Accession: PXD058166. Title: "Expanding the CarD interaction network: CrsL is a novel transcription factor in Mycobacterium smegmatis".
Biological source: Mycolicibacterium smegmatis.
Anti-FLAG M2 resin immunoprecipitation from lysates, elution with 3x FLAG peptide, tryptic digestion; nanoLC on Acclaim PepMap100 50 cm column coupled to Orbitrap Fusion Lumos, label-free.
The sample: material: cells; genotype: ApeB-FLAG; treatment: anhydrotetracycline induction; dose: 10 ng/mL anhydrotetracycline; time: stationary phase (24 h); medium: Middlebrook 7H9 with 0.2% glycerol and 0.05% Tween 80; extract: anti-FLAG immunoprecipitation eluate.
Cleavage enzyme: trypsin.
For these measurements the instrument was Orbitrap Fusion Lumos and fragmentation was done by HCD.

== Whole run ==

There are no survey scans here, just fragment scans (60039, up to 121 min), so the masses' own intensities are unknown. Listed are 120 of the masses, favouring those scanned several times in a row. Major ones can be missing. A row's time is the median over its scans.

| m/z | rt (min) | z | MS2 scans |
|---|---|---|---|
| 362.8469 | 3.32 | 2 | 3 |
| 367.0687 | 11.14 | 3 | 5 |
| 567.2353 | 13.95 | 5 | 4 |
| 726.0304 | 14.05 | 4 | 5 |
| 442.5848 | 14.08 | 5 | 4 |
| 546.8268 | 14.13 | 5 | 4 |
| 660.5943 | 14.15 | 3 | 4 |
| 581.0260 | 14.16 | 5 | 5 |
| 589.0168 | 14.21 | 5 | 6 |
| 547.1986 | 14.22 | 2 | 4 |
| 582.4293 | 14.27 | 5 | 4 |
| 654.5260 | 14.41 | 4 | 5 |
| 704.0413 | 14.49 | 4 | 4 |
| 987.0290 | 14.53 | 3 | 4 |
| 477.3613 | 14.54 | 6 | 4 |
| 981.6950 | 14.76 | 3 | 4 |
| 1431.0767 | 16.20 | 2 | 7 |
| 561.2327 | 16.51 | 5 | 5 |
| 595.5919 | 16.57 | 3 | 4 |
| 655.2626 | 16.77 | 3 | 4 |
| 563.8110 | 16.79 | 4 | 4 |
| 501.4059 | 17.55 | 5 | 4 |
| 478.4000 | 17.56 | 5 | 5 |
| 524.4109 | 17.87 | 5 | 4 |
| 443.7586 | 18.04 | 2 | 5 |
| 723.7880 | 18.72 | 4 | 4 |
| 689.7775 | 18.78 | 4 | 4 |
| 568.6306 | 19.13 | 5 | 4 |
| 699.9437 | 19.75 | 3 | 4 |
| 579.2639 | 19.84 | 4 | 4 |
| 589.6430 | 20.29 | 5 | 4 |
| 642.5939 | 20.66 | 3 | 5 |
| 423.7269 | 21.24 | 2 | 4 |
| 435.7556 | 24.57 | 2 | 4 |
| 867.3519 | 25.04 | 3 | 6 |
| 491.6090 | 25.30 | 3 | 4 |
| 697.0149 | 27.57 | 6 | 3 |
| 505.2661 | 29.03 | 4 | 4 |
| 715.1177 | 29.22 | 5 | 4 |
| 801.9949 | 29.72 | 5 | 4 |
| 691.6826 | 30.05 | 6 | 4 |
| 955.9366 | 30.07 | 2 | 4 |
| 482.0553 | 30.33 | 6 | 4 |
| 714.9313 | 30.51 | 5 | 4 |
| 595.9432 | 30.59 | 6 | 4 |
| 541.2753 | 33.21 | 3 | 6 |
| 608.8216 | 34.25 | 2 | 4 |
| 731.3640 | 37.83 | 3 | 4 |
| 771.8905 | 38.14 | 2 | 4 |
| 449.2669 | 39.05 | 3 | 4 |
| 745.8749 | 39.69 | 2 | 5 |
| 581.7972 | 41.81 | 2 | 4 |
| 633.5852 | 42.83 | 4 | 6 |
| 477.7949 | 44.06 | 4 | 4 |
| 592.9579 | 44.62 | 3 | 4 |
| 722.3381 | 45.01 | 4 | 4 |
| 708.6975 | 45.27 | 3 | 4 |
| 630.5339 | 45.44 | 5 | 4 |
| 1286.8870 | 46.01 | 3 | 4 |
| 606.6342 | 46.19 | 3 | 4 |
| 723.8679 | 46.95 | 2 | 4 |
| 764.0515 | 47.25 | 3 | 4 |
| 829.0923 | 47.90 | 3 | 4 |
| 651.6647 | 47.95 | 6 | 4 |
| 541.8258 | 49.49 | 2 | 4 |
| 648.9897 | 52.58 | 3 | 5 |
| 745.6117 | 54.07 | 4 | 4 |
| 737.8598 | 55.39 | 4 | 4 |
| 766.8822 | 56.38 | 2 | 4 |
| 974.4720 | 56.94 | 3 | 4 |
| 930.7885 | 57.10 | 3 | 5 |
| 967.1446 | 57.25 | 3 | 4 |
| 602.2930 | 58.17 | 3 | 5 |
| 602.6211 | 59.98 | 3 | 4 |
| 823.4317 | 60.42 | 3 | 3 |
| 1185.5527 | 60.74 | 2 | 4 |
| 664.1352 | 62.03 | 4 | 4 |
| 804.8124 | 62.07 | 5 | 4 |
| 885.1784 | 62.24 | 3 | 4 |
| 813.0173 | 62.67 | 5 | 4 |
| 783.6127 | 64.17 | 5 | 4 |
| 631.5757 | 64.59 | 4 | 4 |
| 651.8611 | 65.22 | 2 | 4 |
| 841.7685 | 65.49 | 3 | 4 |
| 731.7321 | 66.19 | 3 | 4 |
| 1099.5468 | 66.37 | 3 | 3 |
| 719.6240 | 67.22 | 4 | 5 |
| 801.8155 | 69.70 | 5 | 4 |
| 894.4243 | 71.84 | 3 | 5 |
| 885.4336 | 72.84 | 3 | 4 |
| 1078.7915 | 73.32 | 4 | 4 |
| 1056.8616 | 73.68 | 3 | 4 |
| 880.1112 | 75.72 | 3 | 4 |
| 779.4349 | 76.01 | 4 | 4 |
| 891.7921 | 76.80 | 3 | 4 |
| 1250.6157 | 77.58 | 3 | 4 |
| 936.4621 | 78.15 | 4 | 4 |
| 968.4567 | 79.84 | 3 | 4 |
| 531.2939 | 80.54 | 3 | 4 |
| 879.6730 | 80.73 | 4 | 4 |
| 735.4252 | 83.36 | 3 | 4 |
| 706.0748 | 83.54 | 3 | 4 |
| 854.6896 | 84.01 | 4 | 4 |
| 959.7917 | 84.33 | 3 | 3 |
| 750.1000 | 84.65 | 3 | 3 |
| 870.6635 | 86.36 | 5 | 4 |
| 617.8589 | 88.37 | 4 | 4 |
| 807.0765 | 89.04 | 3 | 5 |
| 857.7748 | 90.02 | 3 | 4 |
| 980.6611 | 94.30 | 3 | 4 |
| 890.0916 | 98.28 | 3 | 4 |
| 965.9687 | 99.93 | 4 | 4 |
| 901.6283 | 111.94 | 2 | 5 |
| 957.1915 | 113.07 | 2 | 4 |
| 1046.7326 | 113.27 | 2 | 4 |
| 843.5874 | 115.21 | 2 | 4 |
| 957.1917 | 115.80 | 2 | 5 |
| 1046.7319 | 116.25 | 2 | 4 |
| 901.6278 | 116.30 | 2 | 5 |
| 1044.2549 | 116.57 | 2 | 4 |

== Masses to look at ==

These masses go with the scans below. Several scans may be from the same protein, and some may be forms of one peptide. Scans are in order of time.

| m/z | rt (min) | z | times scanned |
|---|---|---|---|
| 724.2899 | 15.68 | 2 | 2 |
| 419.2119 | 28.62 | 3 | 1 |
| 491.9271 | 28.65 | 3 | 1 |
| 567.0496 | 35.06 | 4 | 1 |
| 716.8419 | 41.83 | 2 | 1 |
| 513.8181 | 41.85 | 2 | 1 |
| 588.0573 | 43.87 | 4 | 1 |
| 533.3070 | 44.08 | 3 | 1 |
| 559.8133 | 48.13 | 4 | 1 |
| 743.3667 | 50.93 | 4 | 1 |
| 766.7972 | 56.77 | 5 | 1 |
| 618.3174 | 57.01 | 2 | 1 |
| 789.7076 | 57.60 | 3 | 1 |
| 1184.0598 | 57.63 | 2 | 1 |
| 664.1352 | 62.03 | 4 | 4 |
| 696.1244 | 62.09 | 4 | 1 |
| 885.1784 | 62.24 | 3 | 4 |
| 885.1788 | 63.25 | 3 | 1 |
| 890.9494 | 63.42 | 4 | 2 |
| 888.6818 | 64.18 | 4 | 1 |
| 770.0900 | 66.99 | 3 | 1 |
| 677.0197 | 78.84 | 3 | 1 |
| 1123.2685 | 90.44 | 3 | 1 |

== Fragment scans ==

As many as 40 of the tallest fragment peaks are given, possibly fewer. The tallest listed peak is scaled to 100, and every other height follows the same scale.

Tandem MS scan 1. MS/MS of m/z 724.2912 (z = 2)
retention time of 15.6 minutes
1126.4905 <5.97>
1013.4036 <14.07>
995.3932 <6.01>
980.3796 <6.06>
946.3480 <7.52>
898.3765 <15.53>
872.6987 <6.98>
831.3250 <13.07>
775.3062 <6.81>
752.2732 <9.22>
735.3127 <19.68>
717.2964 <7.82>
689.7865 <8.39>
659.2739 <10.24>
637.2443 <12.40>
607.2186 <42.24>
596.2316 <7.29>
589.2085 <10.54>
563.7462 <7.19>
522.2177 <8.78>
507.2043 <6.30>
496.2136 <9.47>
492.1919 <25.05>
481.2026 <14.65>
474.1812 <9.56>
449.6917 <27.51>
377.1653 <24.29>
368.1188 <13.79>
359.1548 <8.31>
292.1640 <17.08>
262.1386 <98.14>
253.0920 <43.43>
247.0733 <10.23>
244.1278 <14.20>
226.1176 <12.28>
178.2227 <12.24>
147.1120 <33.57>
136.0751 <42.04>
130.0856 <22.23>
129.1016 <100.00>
Best match: unidentified

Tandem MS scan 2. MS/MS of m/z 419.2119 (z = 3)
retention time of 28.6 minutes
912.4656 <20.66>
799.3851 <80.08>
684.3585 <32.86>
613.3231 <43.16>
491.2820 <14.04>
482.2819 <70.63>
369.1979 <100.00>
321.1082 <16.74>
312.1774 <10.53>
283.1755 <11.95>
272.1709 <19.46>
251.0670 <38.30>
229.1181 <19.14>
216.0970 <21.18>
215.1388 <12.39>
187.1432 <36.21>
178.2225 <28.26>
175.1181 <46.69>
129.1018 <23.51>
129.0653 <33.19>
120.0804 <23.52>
Best match: GANTLDAMIGHR, 0.99
Peak identities: y1 +R = 175.1181, y2 +H = 312.1774, y3 +G = 369.1979, y4 +I = 482.2819, y5 +M = 613.3231, y6 +A = 684.3585, y7 +D = 799.3851, y8 +L = 912.4656, b2 +GA = 129.0653, internal TL-CO = 187.1432, internal TL = 215.1388, internal NT = 216.0970, internal LD = 229.1181

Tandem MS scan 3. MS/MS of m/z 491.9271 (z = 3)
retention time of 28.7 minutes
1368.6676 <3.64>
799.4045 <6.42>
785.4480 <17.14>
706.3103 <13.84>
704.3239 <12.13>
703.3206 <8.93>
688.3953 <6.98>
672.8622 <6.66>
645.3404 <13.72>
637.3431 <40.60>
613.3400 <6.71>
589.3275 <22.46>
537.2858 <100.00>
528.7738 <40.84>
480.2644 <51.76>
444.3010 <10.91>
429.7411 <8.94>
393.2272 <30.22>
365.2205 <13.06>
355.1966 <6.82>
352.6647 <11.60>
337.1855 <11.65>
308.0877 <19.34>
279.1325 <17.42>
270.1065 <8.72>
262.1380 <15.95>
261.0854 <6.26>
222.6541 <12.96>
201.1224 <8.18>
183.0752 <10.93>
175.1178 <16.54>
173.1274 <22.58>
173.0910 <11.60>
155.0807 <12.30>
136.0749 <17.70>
Best match: EASLNTEVADLRR, 0.99
Peak identities: y1 +R = 175.1178, y3 +LR = 444.3010, y3++ = 222.6541, y6++ +VAD = 365.2205, y7++ +E = 429.7411, y8++ +T = 480.2644, y9++ +N = 537.2858, y11++ +SL = 637.3431, y12++ +A = 672.8622, y5-NH3 = 613.3400, y9-NH3++ = 528.7738, b2-H2O = 183.0752, b3-H2O = 270.1065, a2 = 173.0910, internal SL-CO = 173.1274, internal SL = 201.1224

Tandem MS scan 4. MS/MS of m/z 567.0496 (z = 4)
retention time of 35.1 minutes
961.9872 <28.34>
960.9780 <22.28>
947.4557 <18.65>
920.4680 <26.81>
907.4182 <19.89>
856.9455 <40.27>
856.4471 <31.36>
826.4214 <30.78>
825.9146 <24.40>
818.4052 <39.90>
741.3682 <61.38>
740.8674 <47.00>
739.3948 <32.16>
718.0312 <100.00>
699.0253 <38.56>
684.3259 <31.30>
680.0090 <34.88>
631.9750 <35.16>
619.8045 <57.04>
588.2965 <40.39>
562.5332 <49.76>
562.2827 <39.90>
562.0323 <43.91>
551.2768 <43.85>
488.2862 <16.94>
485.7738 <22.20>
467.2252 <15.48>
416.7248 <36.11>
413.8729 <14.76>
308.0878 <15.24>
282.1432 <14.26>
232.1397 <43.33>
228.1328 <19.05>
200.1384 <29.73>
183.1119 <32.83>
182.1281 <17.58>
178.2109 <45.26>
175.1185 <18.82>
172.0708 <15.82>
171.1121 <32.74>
Best match: LGGPTQYAHQLEIRPSLGDGR, 0.90
Peak identities: y1 +R = 175.1185, y2 +G = 232.1397, y9++ = 485.7738, y13++ = 739.3948, y15++ +YA = 856.4471, y16++ +Q = 920.4680, y19+++ +GPT = 699.0253, y20+++ +G = 718.0312, b2 +LG = 171.1121, b3 +G = 228.1328, y7-NH3 = 684.3259, y17-H2O++ = 961.9872, a3 = 200.1384, y15++ M+1 = 856.9455

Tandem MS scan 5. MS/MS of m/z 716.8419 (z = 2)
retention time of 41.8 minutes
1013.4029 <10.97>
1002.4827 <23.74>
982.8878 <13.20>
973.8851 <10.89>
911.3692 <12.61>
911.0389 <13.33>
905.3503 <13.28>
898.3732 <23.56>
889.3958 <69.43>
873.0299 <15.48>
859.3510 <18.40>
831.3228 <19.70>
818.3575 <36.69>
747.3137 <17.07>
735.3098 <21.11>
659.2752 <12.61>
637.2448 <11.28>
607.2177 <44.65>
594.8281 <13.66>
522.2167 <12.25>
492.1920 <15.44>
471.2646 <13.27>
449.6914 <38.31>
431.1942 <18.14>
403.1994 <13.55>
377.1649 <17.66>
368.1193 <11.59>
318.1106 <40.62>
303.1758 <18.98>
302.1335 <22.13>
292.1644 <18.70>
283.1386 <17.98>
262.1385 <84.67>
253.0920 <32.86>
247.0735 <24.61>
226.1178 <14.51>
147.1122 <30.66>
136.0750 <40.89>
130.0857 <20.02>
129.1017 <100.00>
Best match: MADLLAADDVDGAR, 0.90
Peak identities: y3 +GAR = 303.1758, y7 = 747.3137, y8 +A = 818.3575, y9 +A = 889.3958, y10 +L = 1002.4827, b3 +MAD = 318.1106, b4 +L = 431.1942, a4 = 403.1994

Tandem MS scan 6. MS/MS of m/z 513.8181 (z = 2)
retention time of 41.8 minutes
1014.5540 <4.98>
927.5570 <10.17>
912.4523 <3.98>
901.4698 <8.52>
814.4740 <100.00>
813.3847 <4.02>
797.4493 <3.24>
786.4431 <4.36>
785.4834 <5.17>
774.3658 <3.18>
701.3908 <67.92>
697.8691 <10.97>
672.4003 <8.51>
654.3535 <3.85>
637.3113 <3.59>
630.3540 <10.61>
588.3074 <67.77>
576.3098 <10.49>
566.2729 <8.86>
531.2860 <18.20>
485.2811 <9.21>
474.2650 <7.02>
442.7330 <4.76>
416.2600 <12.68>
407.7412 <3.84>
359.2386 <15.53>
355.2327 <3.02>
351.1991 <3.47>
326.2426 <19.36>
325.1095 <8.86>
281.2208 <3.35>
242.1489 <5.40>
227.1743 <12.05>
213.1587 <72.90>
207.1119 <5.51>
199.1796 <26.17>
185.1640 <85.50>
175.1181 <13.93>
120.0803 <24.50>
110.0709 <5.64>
Best match: VLLINDAIR, 0.99
Peak identities: y1 +R = 175.1181, y3 +AI = 359.2386, y4 +D = 474.2650, y5 +N = 588.3074, y6 +I = 701.3908, y6++ = 351.1991, y7 +L = 814.4740, y7++ = 407.7412, y8 +L = 927.5570, b2 +VL = 213.1587, b3 +L = 326.2426, y7-NH3 = 797.4493, a2 = 185.1640, internal LL-CO = 199.1796, internal LL = 227.1743
Probable second peptide in the scan: FSGVHLDGVVDLQR (3+, m/z 514.61): y3 = 416.2600, y4 = 531.2860, y5 = 630.3540, y7 = 786.4431, b8 = 813.3847, y8 = 901.4698, b9 = 912.4523, y9 = 1014.5540

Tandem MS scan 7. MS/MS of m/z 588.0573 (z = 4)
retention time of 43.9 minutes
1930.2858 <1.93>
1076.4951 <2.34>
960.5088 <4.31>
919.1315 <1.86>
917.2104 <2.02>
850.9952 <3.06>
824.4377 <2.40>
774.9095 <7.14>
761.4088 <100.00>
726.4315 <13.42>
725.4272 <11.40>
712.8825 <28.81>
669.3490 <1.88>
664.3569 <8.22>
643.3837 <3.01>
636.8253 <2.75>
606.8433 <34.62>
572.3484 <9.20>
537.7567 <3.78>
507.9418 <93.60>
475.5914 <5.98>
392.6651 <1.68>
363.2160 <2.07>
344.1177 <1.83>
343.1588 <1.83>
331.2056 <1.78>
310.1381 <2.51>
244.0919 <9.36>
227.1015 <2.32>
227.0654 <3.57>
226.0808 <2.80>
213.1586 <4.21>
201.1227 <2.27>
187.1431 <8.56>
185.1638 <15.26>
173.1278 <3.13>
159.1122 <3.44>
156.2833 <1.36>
Best match: DAARHPSPNAGVVEASFAGALGVR, 0.60
Peak identities: y3 +GVR = 331.2056, y6 +GAL = 572.3484, y7 +A = 643.3837, b11++ = 537.7567, b13++ +VV = 636.8253

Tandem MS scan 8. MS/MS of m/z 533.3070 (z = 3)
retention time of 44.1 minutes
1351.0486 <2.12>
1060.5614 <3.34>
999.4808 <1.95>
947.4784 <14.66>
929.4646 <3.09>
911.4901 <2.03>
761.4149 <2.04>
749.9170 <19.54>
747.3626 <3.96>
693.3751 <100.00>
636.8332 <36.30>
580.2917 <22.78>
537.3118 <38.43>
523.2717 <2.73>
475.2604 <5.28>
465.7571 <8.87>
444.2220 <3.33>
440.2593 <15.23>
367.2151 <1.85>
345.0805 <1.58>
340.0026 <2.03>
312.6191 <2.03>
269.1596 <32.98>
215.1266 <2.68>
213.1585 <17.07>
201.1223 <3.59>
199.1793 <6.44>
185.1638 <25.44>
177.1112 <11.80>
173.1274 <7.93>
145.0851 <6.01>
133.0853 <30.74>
Against scan 6, the neutral mass is about 571.28 Da heavier. The peaks in common include scan 6's b2. Moved by the same mass, divided by the ion's charge: scan 6's y6++ to 636.8332 (y11++ here), y7++ to 693.3751 (y12++ here).
Best match: VLLINDAIRDATQR, 0.99
Peak identities: y4 = 475.2604, y8++ = 465.7571, y9++ +D = 523.2717, y10++ +N = 580.2917, y11++ +I = 636.8332, y12++ +L = 693.3751, y13++ +L = 749.9170, b2 +VL = 213.1585, a2 = 185.1638
Probable second peptide in the scan: SLGKFDLADIPPAPR (3+, m/z 532.96): b2 = 201.1223, y4 = 440.2593, y5 = 537.3118, b7 = 761.4149, b9 = 947.4784, b10 = 1060.5614

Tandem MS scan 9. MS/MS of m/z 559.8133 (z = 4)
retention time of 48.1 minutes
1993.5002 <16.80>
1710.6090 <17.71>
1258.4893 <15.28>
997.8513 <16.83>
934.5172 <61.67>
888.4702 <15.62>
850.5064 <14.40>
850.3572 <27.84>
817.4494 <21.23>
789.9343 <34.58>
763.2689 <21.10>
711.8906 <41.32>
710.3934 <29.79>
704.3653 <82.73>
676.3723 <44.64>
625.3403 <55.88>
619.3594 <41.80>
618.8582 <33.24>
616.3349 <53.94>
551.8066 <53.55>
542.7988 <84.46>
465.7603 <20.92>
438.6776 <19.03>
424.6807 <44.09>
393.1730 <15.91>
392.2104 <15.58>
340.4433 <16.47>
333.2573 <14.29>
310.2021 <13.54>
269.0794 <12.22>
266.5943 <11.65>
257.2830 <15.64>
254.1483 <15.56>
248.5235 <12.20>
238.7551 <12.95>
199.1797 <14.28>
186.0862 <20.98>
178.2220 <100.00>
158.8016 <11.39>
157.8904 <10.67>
Best match: NRPHLGLAAATFVALGGTSLNR, 0.60
Peak identities: y7 = 704.3653, y8 +L = 817.4494, b9++ = 465.7603, b11++ +AT = 551.8066, b12++ +F = 625.3403, b14++ +VA = 710.3934, b11-H2O++ = 542.7988, b12-H2O++ = 616.3349

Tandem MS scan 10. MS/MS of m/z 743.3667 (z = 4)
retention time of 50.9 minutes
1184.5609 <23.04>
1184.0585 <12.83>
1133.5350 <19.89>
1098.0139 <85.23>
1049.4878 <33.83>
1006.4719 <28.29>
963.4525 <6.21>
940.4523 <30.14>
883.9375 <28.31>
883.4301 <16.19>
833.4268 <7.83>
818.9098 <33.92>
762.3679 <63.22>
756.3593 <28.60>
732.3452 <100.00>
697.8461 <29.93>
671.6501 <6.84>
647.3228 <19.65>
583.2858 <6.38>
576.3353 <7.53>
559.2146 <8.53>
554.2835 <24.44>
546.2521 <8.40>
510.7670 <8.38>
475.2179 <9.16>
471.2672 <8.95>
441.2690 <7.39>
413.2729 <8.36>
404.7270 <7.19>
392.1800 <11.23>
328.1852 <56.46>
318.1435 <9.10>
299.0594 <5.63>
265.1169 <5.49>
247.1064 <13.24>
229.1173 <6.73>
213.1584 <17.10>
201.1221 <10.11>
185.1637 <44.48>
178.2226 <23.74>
Best match: LVDLYTAPSMNEIETWSPDRVHGSPR, 0.99
Peak identities: y7++ = 404.7270, y9++ +PD = 510.7670, y10++ +S = 554.2835, y11++ +W = 647.3228, y12++ +T = 697.8461, y13++ +E = 762.3679, y14++ +I = 818.9098, y15++ +E = 883.4301, y16++ +N = 940.4523, y18++ +SM = 1049.4878, y19++ +P = 1098.0139, y19+++ = 732.3452, y20++ +A = 1133.5350, y21++ +T = 1184.0585, b2 +LV = 213.1584, b3 +D = 328.1852, b4 +L = 441.2690, a2 = 185.1637, a4 = 413.2729, internal DL-CO = 201.1221, internal DL = 229.1173, internal YT-H2O = 247.1064, internal YT = 265.1169, internal DLY = 392.1800, internal PSMNE = 559.2146, y15++ M+1 = 883.9375, y21++ M+1 = 1184.5609

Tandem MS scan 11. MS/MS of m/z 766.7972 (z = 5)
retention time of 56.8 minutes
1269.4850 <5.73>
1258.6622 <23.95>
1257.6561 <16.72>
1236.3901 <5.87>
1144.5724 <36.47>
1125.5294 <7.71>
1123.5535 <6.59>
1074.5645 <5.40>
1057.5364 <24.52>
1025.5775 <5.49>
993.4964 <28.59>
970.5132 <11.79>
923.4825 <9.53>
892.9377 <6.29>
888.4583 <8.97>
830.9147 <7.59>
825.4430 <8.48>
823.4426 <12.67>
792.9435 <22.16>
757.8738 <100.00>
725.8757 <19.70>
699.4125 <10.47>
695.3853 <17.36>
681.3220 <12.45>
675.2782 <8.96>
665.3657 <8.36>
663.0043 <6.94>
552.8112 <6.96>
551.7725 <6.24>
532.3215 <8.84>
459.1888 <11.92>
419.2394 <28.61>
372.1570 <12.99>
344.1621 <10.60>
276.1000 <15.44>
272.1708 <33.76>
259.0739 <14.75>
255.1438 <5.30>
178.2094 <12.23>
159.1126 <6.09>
Best match: IRDVLHEQLPQALAMEPDLVTVC[Carbamidomethyl]VGMNDVTRPGR, 0.60
Peak identities: y10++ = 551.7725, y12++ +C[Carbamidomethyl]V = 681.3220, y15++ +VTV = 830.9147, y18++ +PDL = 993.4964, b9++ = 552.8112, b11++ +PQ = 665.3657, b14++ +ALA = 792.9435
Probable second peptide in the scan: QM[Oxidation]ISSFQYLFPR (2+, m/z 766.88): y2 = 272.1708, b2 = 276.1000, y3 = 419.2394, y4 = 532.3215, y5 = 695.3853, y6 = 823.4426, y7 = 970.5132, y9 = 1144.5724, y10 = 1257.6561

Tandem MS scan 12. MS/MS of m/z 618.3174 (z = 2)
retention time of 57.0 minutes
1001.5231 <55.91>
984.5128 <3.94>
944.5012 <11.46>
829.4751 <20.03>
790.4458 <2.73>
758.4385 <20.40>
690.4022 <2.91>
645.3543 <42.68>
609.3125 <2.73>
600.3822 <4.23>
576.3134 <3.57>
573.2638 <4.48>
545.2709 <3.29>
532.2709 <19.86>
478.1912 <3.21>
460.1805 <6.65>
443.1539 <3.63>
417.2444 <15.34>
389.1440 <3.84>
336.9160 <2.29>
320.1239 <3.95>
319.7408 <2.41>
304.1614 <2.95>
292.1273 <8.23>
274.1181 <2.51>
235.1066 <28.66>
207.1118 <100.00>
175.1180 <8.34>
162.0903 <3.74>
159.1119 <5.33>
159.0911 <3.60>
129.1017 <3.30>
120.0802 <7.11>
Best match: SFGDALLDLER, 0.99
Peak identities: y1 +R = 175.1180, y2 +E = 304.1614, y3 +L = 417.2444, y4 +D = 532.2709, y5 +L = 645.3543, y6 +L = 758.4385, y7 +A = 829.4751, y8 +D = 944.5012, y9 +G = 1001.5231, b2 +SF = 235.1066, b3 +G = 292.1273, b5 +DA = 478.1912, b3-H2O = 274.1181, b4-H2O = 389.1440, b5-H2O = 460.1805, b6-H2O = 573.2638, a2 = 207.1118, p-H2O++ = 609.3125, internal FGD = 320.1239, immonium F = 120.0802

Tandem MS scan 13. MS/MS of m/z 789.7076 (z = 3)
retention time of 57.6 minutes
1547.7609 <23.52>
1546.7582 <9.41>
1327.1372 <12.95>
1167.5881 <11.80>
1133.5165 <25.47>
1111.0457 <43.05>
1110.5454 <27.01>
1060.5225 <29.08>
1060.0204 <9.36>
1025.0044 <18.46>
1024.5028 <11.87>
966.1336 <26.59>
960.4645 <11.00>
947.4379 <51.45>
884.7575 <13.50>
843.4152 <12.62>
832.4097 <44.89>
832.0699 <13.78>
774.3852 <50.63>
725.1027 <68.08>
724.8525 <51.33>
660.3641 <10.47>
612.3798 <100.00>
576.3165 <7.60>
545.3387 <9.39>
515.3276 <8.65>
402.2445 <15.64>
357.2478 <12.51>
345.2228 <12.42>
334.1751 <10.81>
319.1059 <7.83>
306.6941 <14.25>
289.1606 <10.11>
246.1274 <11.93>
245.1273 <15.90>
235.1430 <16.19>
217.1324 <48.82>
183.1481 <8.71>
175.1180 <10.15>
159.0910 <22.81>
Best match: YVALGDSQTEGLWDGDDTVGLR, 0.90
Peak identities: y1 +R = 175.1180, y3 +GL = 345.2228, y5 +TV = 545.3387, y6 +D = 660.3641, y8 +GD = 832.4097, y9 +D = 947.4379, y10 +W = 1133.5165, b3 +YVA = 334.1751, b2-H2O = 245.1273, a2 = 235.1430, immonium W = 159.0910
Probable second peptide in the scan: SGLPFGTC[Carbamidomethyl]LTASYLHPC[Carbamidomethyl]GTDEFKPILGGR (4+, m/z 788.64): y3 = 289.1606, y4 = 402.2445, y5 = 515.3276, y6 = 612.3798, y14 = 1546.7582

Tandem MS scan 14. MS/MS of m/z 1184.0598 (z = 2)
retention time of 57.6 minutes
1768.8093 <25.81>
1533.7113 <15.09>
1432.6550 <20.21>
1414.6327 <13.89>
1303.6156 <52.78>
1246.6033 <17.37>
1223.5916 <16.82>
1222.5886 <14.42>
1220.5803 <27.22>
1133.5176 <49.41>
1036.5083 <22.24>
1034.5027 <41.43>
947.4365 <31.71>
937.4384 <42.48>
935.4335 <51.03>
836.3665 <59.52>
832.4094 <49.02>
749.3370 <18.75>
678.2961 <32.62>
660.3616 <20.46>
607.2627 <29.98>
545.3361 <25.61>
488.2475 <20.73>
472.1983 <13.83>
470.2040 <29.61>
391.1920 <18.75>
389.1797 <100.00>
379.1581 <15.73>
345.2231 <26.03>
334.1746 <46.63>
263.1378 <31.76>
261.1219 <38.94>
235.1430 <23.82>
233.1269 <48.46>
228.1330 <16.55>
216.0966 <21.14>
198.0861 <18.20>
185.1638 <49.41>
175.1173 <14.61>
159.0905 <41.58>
Same neutral mass as scan 13, at another charge and at about the same time. Recurring here: scan 13's b3, y1, y3, y5, y6, y8, y9 and y10.
Best match: YVALGDSQTEGLWDGDDTVGLR, 0.99
Peak identities: y1 +R = 175.1173, y3 +GL = 345.2231, y5 +TV = 545.3361, y6 +D = 660.3616, y8 +GD = 832.4094, y9 +D = 947.4365, y10 +W = 1133.5176, y11 +L = 1246.6033, y12 +G = 1303.6156, y13 +E = 1432.6550, y14 +T = 1533.7113, b2 +YV = 263.1378, b3 +A = 334.1746, b9 = 935.4335, y13-H2O = 1414.6327, a2 = 235.1430, internal SQ-H2O = 198.0861, internal SQ = 216.0966, immonium W = 159.0905

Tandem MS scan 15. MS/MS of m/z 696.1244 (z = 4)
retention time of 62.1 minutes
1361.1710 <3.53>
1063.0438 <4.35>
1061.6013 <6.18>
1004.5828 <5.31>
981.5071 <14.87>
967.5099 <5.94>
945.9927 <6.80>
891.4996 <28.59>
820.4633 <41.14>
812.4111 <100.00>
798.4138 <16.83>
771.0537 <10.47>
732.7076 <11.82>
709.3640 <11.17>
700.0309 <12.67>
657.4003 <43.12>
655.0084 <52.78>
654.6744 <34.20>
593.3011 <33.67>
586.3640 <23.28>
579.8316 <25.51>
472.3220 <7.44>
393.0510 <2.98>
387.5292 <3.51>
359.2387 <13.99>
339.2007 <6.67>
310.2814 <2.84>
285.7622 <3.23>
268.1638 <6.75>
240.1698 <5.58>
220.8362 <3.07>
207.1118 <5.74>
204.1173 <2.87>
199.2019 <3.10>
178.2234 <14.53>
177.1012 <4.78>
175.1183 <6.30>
Best match: GFADRLAEELDRLHPGLAYANLAIR, 0.90
Peak identities: y1 +R = 175.1183, y3 +AI = 359.2387, y4 +L = 472.3220, y5 +N = 586.3640, y6 +A = 657.4003, y7 +Y = 820.4633, y8 +A = 891.4996, y9 +L = 1004.5828, y10 +G = 1061.6013, y11++ +P = 579.8316, b14++ = 812.4111, b16+++ +PG = 593.3011, b17++ +L = 945.9927, b18++ +A = 981.5071, b18+++ = 654.6744, b19++ +Y = 1063.0438, b20+++ +A = 732.7076, a2 = 177.1012, internal PGL = 268.1638, internal PGLA = 339.2007, b18+++ M+1 = 655.0084

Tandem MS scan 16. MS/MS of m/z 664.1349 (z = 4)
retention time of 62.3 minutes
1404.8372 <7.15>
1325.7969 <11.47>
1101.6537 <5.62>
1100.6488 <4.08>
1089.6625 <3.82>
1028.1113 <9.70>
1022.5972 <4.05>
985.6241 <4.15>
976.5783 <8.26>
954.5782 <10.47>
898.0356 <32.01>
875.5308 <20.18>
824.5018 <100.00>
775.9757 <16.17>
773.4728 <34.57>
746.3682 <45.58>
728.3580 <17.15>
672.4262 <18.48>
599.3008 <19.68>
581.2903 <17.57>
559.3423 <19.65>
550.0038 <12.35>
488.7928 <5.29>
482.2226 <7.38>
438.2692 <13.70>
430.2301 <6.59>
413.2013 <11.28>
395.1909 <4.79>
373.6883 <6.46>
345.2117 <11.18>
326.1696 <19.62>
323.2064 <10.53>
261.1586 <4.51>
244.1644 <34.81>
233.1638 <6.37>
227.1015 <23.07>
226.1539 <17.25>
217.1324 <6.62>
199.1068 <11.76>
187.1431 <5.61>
Best match: PEVSSVFIFPPKPKDVLTITLTPK, 0.99
Peak identities: y2 +PK = 244.1644, y3 +T = 345.2117, y5 +TL = 559.3423, y6 +I = 672.4262, y7 +T = 773.4728, y9 +VL = 985.6241, y10 +D = 1100.6488, y12 +PK = 1325.7969, y14++ +PK = 775.9757, y15++ +P = 824.5018, y15+++ = 550.0038, y16++ +F = 898.0356, y17++ +I = 954.5782, y18++ +F = 1028.1113, b2 +PE = 227.1015, b3 +V = 326.1696, b4 +S = 413.2013, b6 +SV = 599.3008, b7 +F = 746.3682, y2-H2O = 226.1539, b4-H2O = 395.1909, b5-H2O = 482.2226, b6-H2O = 581.2903, b7-H2O = 728.3580, a2 = 199.1068, internal FI-CO = 233.1638, internal FI = 261.1586, internal PPK = 323.2064

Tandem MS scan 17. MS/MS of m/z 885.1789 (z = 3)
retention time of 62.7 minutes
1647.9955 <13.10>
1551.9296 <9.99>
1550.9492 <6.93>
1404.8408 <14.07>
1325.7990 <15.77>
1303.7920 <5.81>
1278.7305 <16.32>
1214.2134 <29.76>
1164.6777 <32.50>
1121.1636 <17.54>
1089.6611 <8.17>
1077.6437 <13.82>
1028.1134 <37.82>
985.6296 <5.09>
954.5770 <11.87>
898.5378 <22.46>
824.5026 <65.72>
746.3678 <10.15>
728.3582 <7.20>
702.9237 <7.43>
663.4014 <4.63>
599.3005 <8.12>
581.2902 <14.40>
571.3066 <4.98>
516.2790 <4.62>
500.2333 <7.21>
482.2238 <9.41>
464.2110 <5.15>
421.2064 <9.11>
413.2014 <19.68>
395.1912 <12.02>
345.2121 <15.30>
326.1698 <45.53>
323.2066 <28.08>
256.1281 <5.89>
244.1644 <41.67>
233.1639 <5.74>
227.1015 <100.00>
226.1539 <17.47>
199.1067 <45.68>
Same neutral mass as scan 16, in a different charge state and at about the same time. The peaks in common include scan 16's b7, y2, y3, y9, y12, y15++, y17++ and y18++.
Best match: PEVSSVFIFPPKPKDVLTITLTPK, 0.99
Peak identities: y2 +PK = 244.1644, y3 +T = 345.2121, y9 = 985.6296, y12 +PKD = 1325.7990, y12++ = 663.4014, y14 +PK = 1550.9492, y15 +P = 1647.9955, y15++ = 824.5026, y17++ +IF = 954.5770, y18++ +F = 1028.1134, y19++ +V = 1077.6437, y20++ +S = 1121.1636, y21++ +S = 1164.6777, y22++ +V = 1214.2134, y23++ +E = 1278.7305, b2 +PE = 227.1015, b3 +V = 326.1698, b4 +S = 413.2014, b5 +S = 500.2333, b6 +V = 599.3005, b7 +F = 746.3678, y2-H2O = 226.1539, b4-H2O = 395.1912, b5-H2O = 482.2238, b6-H2O = 581.2902, b7-H2O = 728.3582, a2 = 199.1067, a6 = 571.3066, internal PPK = 323.2066, internal SSVF = 421.2064

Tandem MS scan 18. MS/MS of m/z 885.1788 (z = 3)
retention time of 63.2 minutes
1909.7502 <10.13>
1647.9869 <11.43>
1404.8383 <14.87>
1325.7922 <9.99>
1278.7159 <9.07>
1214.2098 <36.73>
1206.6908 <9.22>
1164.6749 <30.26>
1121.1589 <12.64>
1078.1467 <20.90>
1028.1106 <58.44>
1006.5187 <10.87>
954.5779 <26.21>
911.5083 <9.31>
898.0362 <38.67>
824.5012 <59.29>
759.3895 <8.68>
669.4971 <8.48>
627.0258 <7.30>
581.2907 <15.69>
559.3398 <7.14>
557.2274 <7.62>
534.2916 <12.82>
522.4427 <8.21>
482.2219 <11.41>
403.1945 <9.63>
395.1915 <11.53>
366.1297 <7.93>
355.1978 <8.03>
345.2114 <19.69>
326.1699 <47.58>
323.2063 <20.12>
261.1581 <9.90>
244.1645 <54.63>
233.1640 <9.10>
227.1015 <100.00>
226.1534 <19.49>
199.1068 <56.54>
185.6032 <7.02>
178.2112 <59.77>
The same precursor as scan 17. Shared peaks include scan 17's y12, y15, y15++, y17++, y18++, y20++, y21++ and y22++.
Best match: PEVSSVFIFPPKPKDVLTITLTPK, 0.99
Peak identities: y2 +PK = 244.1645, y3 +T = 345.2114, y5 +TL = 559.3398, y12 = 1325.7922, y15 +PPK = 1647.9869, y15++ = 824.5012, y16++ +F = 898.0362, y17++ +I = 954.5779, y18++ +F = 1028.1106, y20++ +SV = 1121.1589, y21++ +S = 1164.6749, y22++ +V = 1214.2098, b2 +PE = 227.1015, b3 +V = 326.1699, b9 = 1006.5187, y2-H2O = 226.1534, b4-H2O = 395.1915, b5-H2O = 482.2219, b6-H2O = 581.2907, a2 = 199.1068, internal FI-CO = 233.1640, internal FI = 261.1581, internal PPK = 323.2063

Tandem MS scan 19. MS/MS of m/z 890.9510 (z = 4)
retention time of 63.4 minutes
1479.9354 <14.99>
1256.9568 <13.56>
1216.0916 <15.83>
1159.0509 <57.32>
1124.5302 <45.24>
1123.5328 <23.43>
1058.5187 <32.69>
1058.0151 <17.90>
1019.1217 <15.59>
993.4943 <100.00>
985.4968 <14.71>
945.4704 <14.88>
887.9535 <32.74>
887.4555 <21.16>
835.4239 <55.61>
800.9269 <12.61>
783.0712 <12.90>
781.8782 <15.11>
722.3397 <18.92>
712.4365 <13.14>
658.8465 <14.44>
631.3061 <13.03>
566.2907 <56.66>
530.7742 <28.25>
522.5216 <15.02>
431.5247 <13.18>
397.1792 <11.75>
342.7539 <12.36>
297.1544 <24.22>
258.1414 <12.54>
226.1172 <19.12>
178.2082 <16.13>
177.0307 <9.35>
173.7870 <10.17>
Best match: DVLHEQLPQALAMEPDLVTVC[Carbamidomethyl]VGMNDVTRPGR, 0.90
Peak identities: y16++ = 887.4555, y18++ +PD = 993.4943, y19++ +E = 1058.0151, y20++ +M = 1123.5328, y21++ +A = 1159.0509, b6 = 722.3397, b7 +L = 835.4239, b9++ +PQ = 530.7742, b10++ +A = 566.2907, internal PQ = 226.1172, internal PQA = 297.1544, y16++ M+1 = 887.9535, y19++ M+1 = 1058.5187

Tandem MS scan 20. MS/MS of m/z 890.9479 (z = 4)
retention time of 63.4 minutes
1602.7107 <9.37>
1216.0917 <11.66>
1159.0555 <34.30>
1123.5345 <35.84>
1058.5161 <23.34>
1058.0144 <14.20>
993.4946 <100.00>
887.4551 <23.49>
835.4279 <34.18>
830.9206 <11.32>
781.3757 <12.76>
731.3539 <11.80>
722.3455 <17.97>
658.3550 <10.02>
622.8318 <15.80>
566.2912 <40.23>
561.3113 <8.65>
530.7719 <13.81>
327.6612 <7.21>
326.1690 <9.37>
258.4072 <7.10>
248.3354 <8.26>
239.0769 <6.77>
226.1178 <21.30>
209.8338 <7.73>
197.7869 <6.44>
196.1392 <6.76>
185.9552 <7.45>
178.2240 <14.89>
The same precursor as scan 19 and at about the same time. Recurring here: that scan's b7, b9++, b10++, y16++, y18++, y19++, y20++ and y21++.
Best match: DVLHEQLPQALAMEPDLVTVC[Carbamidomethyl]VGMNDVTRPGR, 0.90
Peak identities: y14++ = 781.3757, y15++ +V = 830.9206, y16++ +L = 887.4551, y18++ +PD = 993.4946, y19++ +E = 1058.0144, y20++ +M = 1123.5345, y21++ +A = 1159.0555, b6 = 722.3455, b7 +L = 835.4279, b9++ +PQ = 530.7719, b10++ +A = 566.2912, b11++ +L = 622.8318, b12++ +A = 658.3550, internal PQ = 226.1178, internal PDL = 326.1690, y19++ M+1 = 1058.5161

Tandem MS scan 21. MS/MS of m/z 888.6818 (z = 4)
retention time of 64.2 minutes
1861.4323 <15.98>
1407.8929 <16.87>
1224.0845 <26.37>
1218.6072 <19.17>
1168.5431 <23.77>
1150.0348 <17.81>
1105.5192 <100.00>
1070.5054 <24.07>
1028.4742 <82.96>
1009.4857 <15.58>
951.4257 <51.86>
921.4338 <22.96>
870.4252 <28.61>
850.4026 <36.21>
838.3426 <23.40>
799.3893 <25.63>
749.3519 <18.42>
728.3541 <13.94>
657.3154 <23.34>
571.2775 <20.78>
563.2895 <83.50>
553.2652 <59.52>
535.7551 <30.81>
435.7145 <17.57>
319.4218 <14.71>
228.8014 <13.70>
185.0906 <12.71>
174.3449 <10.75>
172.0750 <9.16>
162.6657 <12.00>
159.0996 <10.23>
Best match: GHMLFAAAAAEALELPGSSHDWALPSASAEPGSFR, 0.90
Peak identities: y5 = 563.2895, y8 +SAE = 850.4026, y9 +A = 921.4338, y11 +PS = 1105.5192, y11++ = 553.2652, y12 +L = 1218.6072, y20++ = 1028.4742, b6 = 657.3154, b7 +A = 728.3541, b8 +A = 799.3893, b9 +A = 870.4252, b9++ = 435.7145, b11 +AE = 1070.5054, b11++ = 535.7551, b12++ +A = 571.2775, b24++ = 1224.0845, internal PS = 185.0906

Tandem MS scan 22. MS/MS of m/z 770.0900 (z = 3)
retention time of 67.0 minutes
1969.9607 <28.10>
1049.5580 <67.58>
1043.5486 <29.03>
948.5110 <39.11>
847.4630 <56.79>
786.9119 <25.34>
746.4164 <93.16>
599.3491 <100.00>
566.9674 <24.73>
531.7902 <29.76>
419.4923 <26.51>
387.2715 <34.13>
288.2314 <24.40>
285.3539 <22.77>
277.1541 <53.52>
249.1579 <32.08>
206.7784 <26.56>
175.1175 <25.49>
Best match: LYAALAQTGATVVTTTFPDIVR, 0.90
Peak identities: y1 +R = 175.1175, y3 +IV = 387.2715, y5 +PD = 599.3491, y6 +F = 746.4164, y7 +T = 847.4630, y8 +T = 948.5110, y9 +T = 1049.5580, b2 +LY = 277.1541, b11-H2O = 1043.5486, a2 = 249.1579

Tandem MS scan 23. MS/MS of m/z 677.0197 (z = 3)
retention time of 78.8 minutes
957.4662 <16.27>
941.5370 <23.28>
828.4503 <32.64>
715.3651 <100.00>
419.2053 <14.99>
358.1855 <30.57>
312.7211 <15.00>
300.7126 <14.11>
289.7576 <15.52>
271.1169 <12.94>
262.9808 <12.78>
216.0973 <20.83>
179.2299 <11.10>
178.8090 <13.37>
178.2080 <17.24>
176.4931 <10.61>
Best match: SQVLWTQNMLLPWAWR, 0.90
Peak identities: y5++ = 358.1855, y6 +L = 828.4503, y7 +L = 941.5370, b2 +SQ = 216.0973, b6 = 715.3651, b8 +QN = 957.4662

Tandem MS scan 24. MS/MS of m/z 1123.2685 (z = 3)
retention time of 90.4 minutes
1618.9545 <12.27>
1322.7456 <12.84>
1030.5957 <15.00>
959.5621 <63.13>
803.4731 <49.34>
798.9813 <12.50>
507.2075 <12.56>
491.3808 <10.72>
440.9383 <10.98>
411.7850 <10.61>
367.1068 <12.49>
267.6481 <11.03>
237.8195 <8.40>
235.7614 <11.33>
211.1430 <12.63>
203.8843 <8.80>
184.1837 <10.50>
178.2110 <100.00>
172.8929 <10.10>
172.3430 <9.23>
Best match: ATVESLAENTSDAQVAPLLWAAVAGVPGVLVYR, 0.60
Peak identities: y7 = 803.4731, y9 +GV = 959.5621, y10 +A = 1030.5957

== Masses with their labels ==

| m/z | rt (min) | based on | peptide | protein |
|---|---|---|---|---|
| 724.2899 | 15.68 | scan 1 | no label | - |
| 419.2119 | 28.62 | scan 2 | GANTLDAMIGHR | cobD |
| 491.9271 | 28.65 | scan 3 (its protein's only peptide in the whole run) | EASLNTEVADLRR | DUF881 domain-containing protein (I7GA55) (rests on one peptide) |
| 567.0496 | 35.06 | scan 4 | LGGPTQYAHQLEIRPSLGDGR | cobD |
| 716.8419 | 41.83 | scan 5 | MADLLAADDVDGAR | cobD |
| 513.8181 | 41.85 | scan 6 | VLLINDAIR | Lipolytic enzyme, G-D-S-L (I7G3D5) |
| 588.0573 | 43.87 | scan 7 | DAARHPSPNAGVVEASFAGALGVR (uncertain) | cobD, if the peptide is right |
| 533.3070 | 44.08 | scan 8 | VLLINDAIRDATQR | Lipolytic enzyme, G-D-S-L (I7G3D5) |
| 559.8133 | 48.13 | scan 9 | NRPHLGLAAATFVALGGTSLNR (uncertain) | cobD, if the peptide is right |
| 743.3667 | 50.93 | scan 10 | LVDLYTAPSMNEIETWSPDRVHGSPR | Lipolytic enzyme, G-D-S-L (I7G3D5) |
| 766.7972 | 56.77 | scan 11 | IRDVLHEQLPQALAMEPDLVTVC[Carbamidomethyl]VGMNDVTRPGR (uncertain) | Lipolytic enzyme, G-D-S-L (I7G3D5), if the peptide is right |
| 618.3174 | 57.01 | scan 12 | SFGDALLDLER | Lipolytic enzyme, G-D-S-L (I7G3D5) |
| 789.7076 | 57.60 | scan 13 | YVALGDSQTEGLWDGDDTVGLR | Lipolytic enzyme, G-D-S-L (I7G3D5) |
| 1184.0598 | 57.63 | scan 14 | YVALGDSQTEGLWDGDDTVGLR | Lipolytic enzyme, G-D-S-L (I7G3D5) |
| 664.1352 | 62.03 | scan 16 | PEVSSVFIFPPKPKDVLTITLTPK | - |
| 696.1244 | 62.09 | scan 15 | GFADRLAEELDRLHPGLAYANLAIR | Lipolytic enzyme, G-D-S-L (I7G3D5) |
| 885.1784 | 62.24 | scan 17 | PEVSSVFIFPPKPKDVLTITLTPK | - |
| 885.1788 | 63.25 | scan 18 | PEVSSVFIFPPKPKDVLTITLTPK | - |
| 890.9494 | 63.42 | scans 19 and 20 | DVLHEQLPQALAMEPDLVTVC[Carbamidomethyl]VGMNDVTRPGR | Lipolytic enzyme, G-D-S-L (I7G3D5) |
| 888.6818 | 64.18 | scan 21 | GHMLFAAAAAEALELPGSSHDWALPSASAEPGSFR | Lipolytic enzyme, G-D-S-L (I7G3D5) |
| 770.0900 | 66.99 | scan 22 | LYAALAQTGATVVTTTFPDIVR | Lipolytic enzyme, G-D-S-L (I7G3D5) |
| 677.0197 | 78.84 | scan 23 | SQVLWTQNMLLPWAWR | Lipolytic enzyme, G-D-S-L (I7G3D5) |
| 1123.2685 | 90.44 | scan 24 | ATVESLAENTSDAQVAPLLWAAVAGVPGVLVYR (uncertain) | cobD, if the peptide is right |

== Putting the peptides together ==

- Scans 2, 4 and 5: 3 peptides of Cobalamin biosynthesis protein CobD (cobD, A0R0A0). These scans cover residues 98-111, 166-177 and 252-272 of its 318 residues. Scans 7, 9 and 24 may belong here too.
- Scans 6, 8, 10, 12, 13, 14, 15, 19, 20, 21, 22 and 23: 10 peptides of Lipolytic enzyme, G-D-S-L (MSMEI_3594, I7G3D5). These scans cover residues 7-53, 59-123, 135-148, 153-213 and 218-233 of its 260 residues. Scan 11 may belong here too.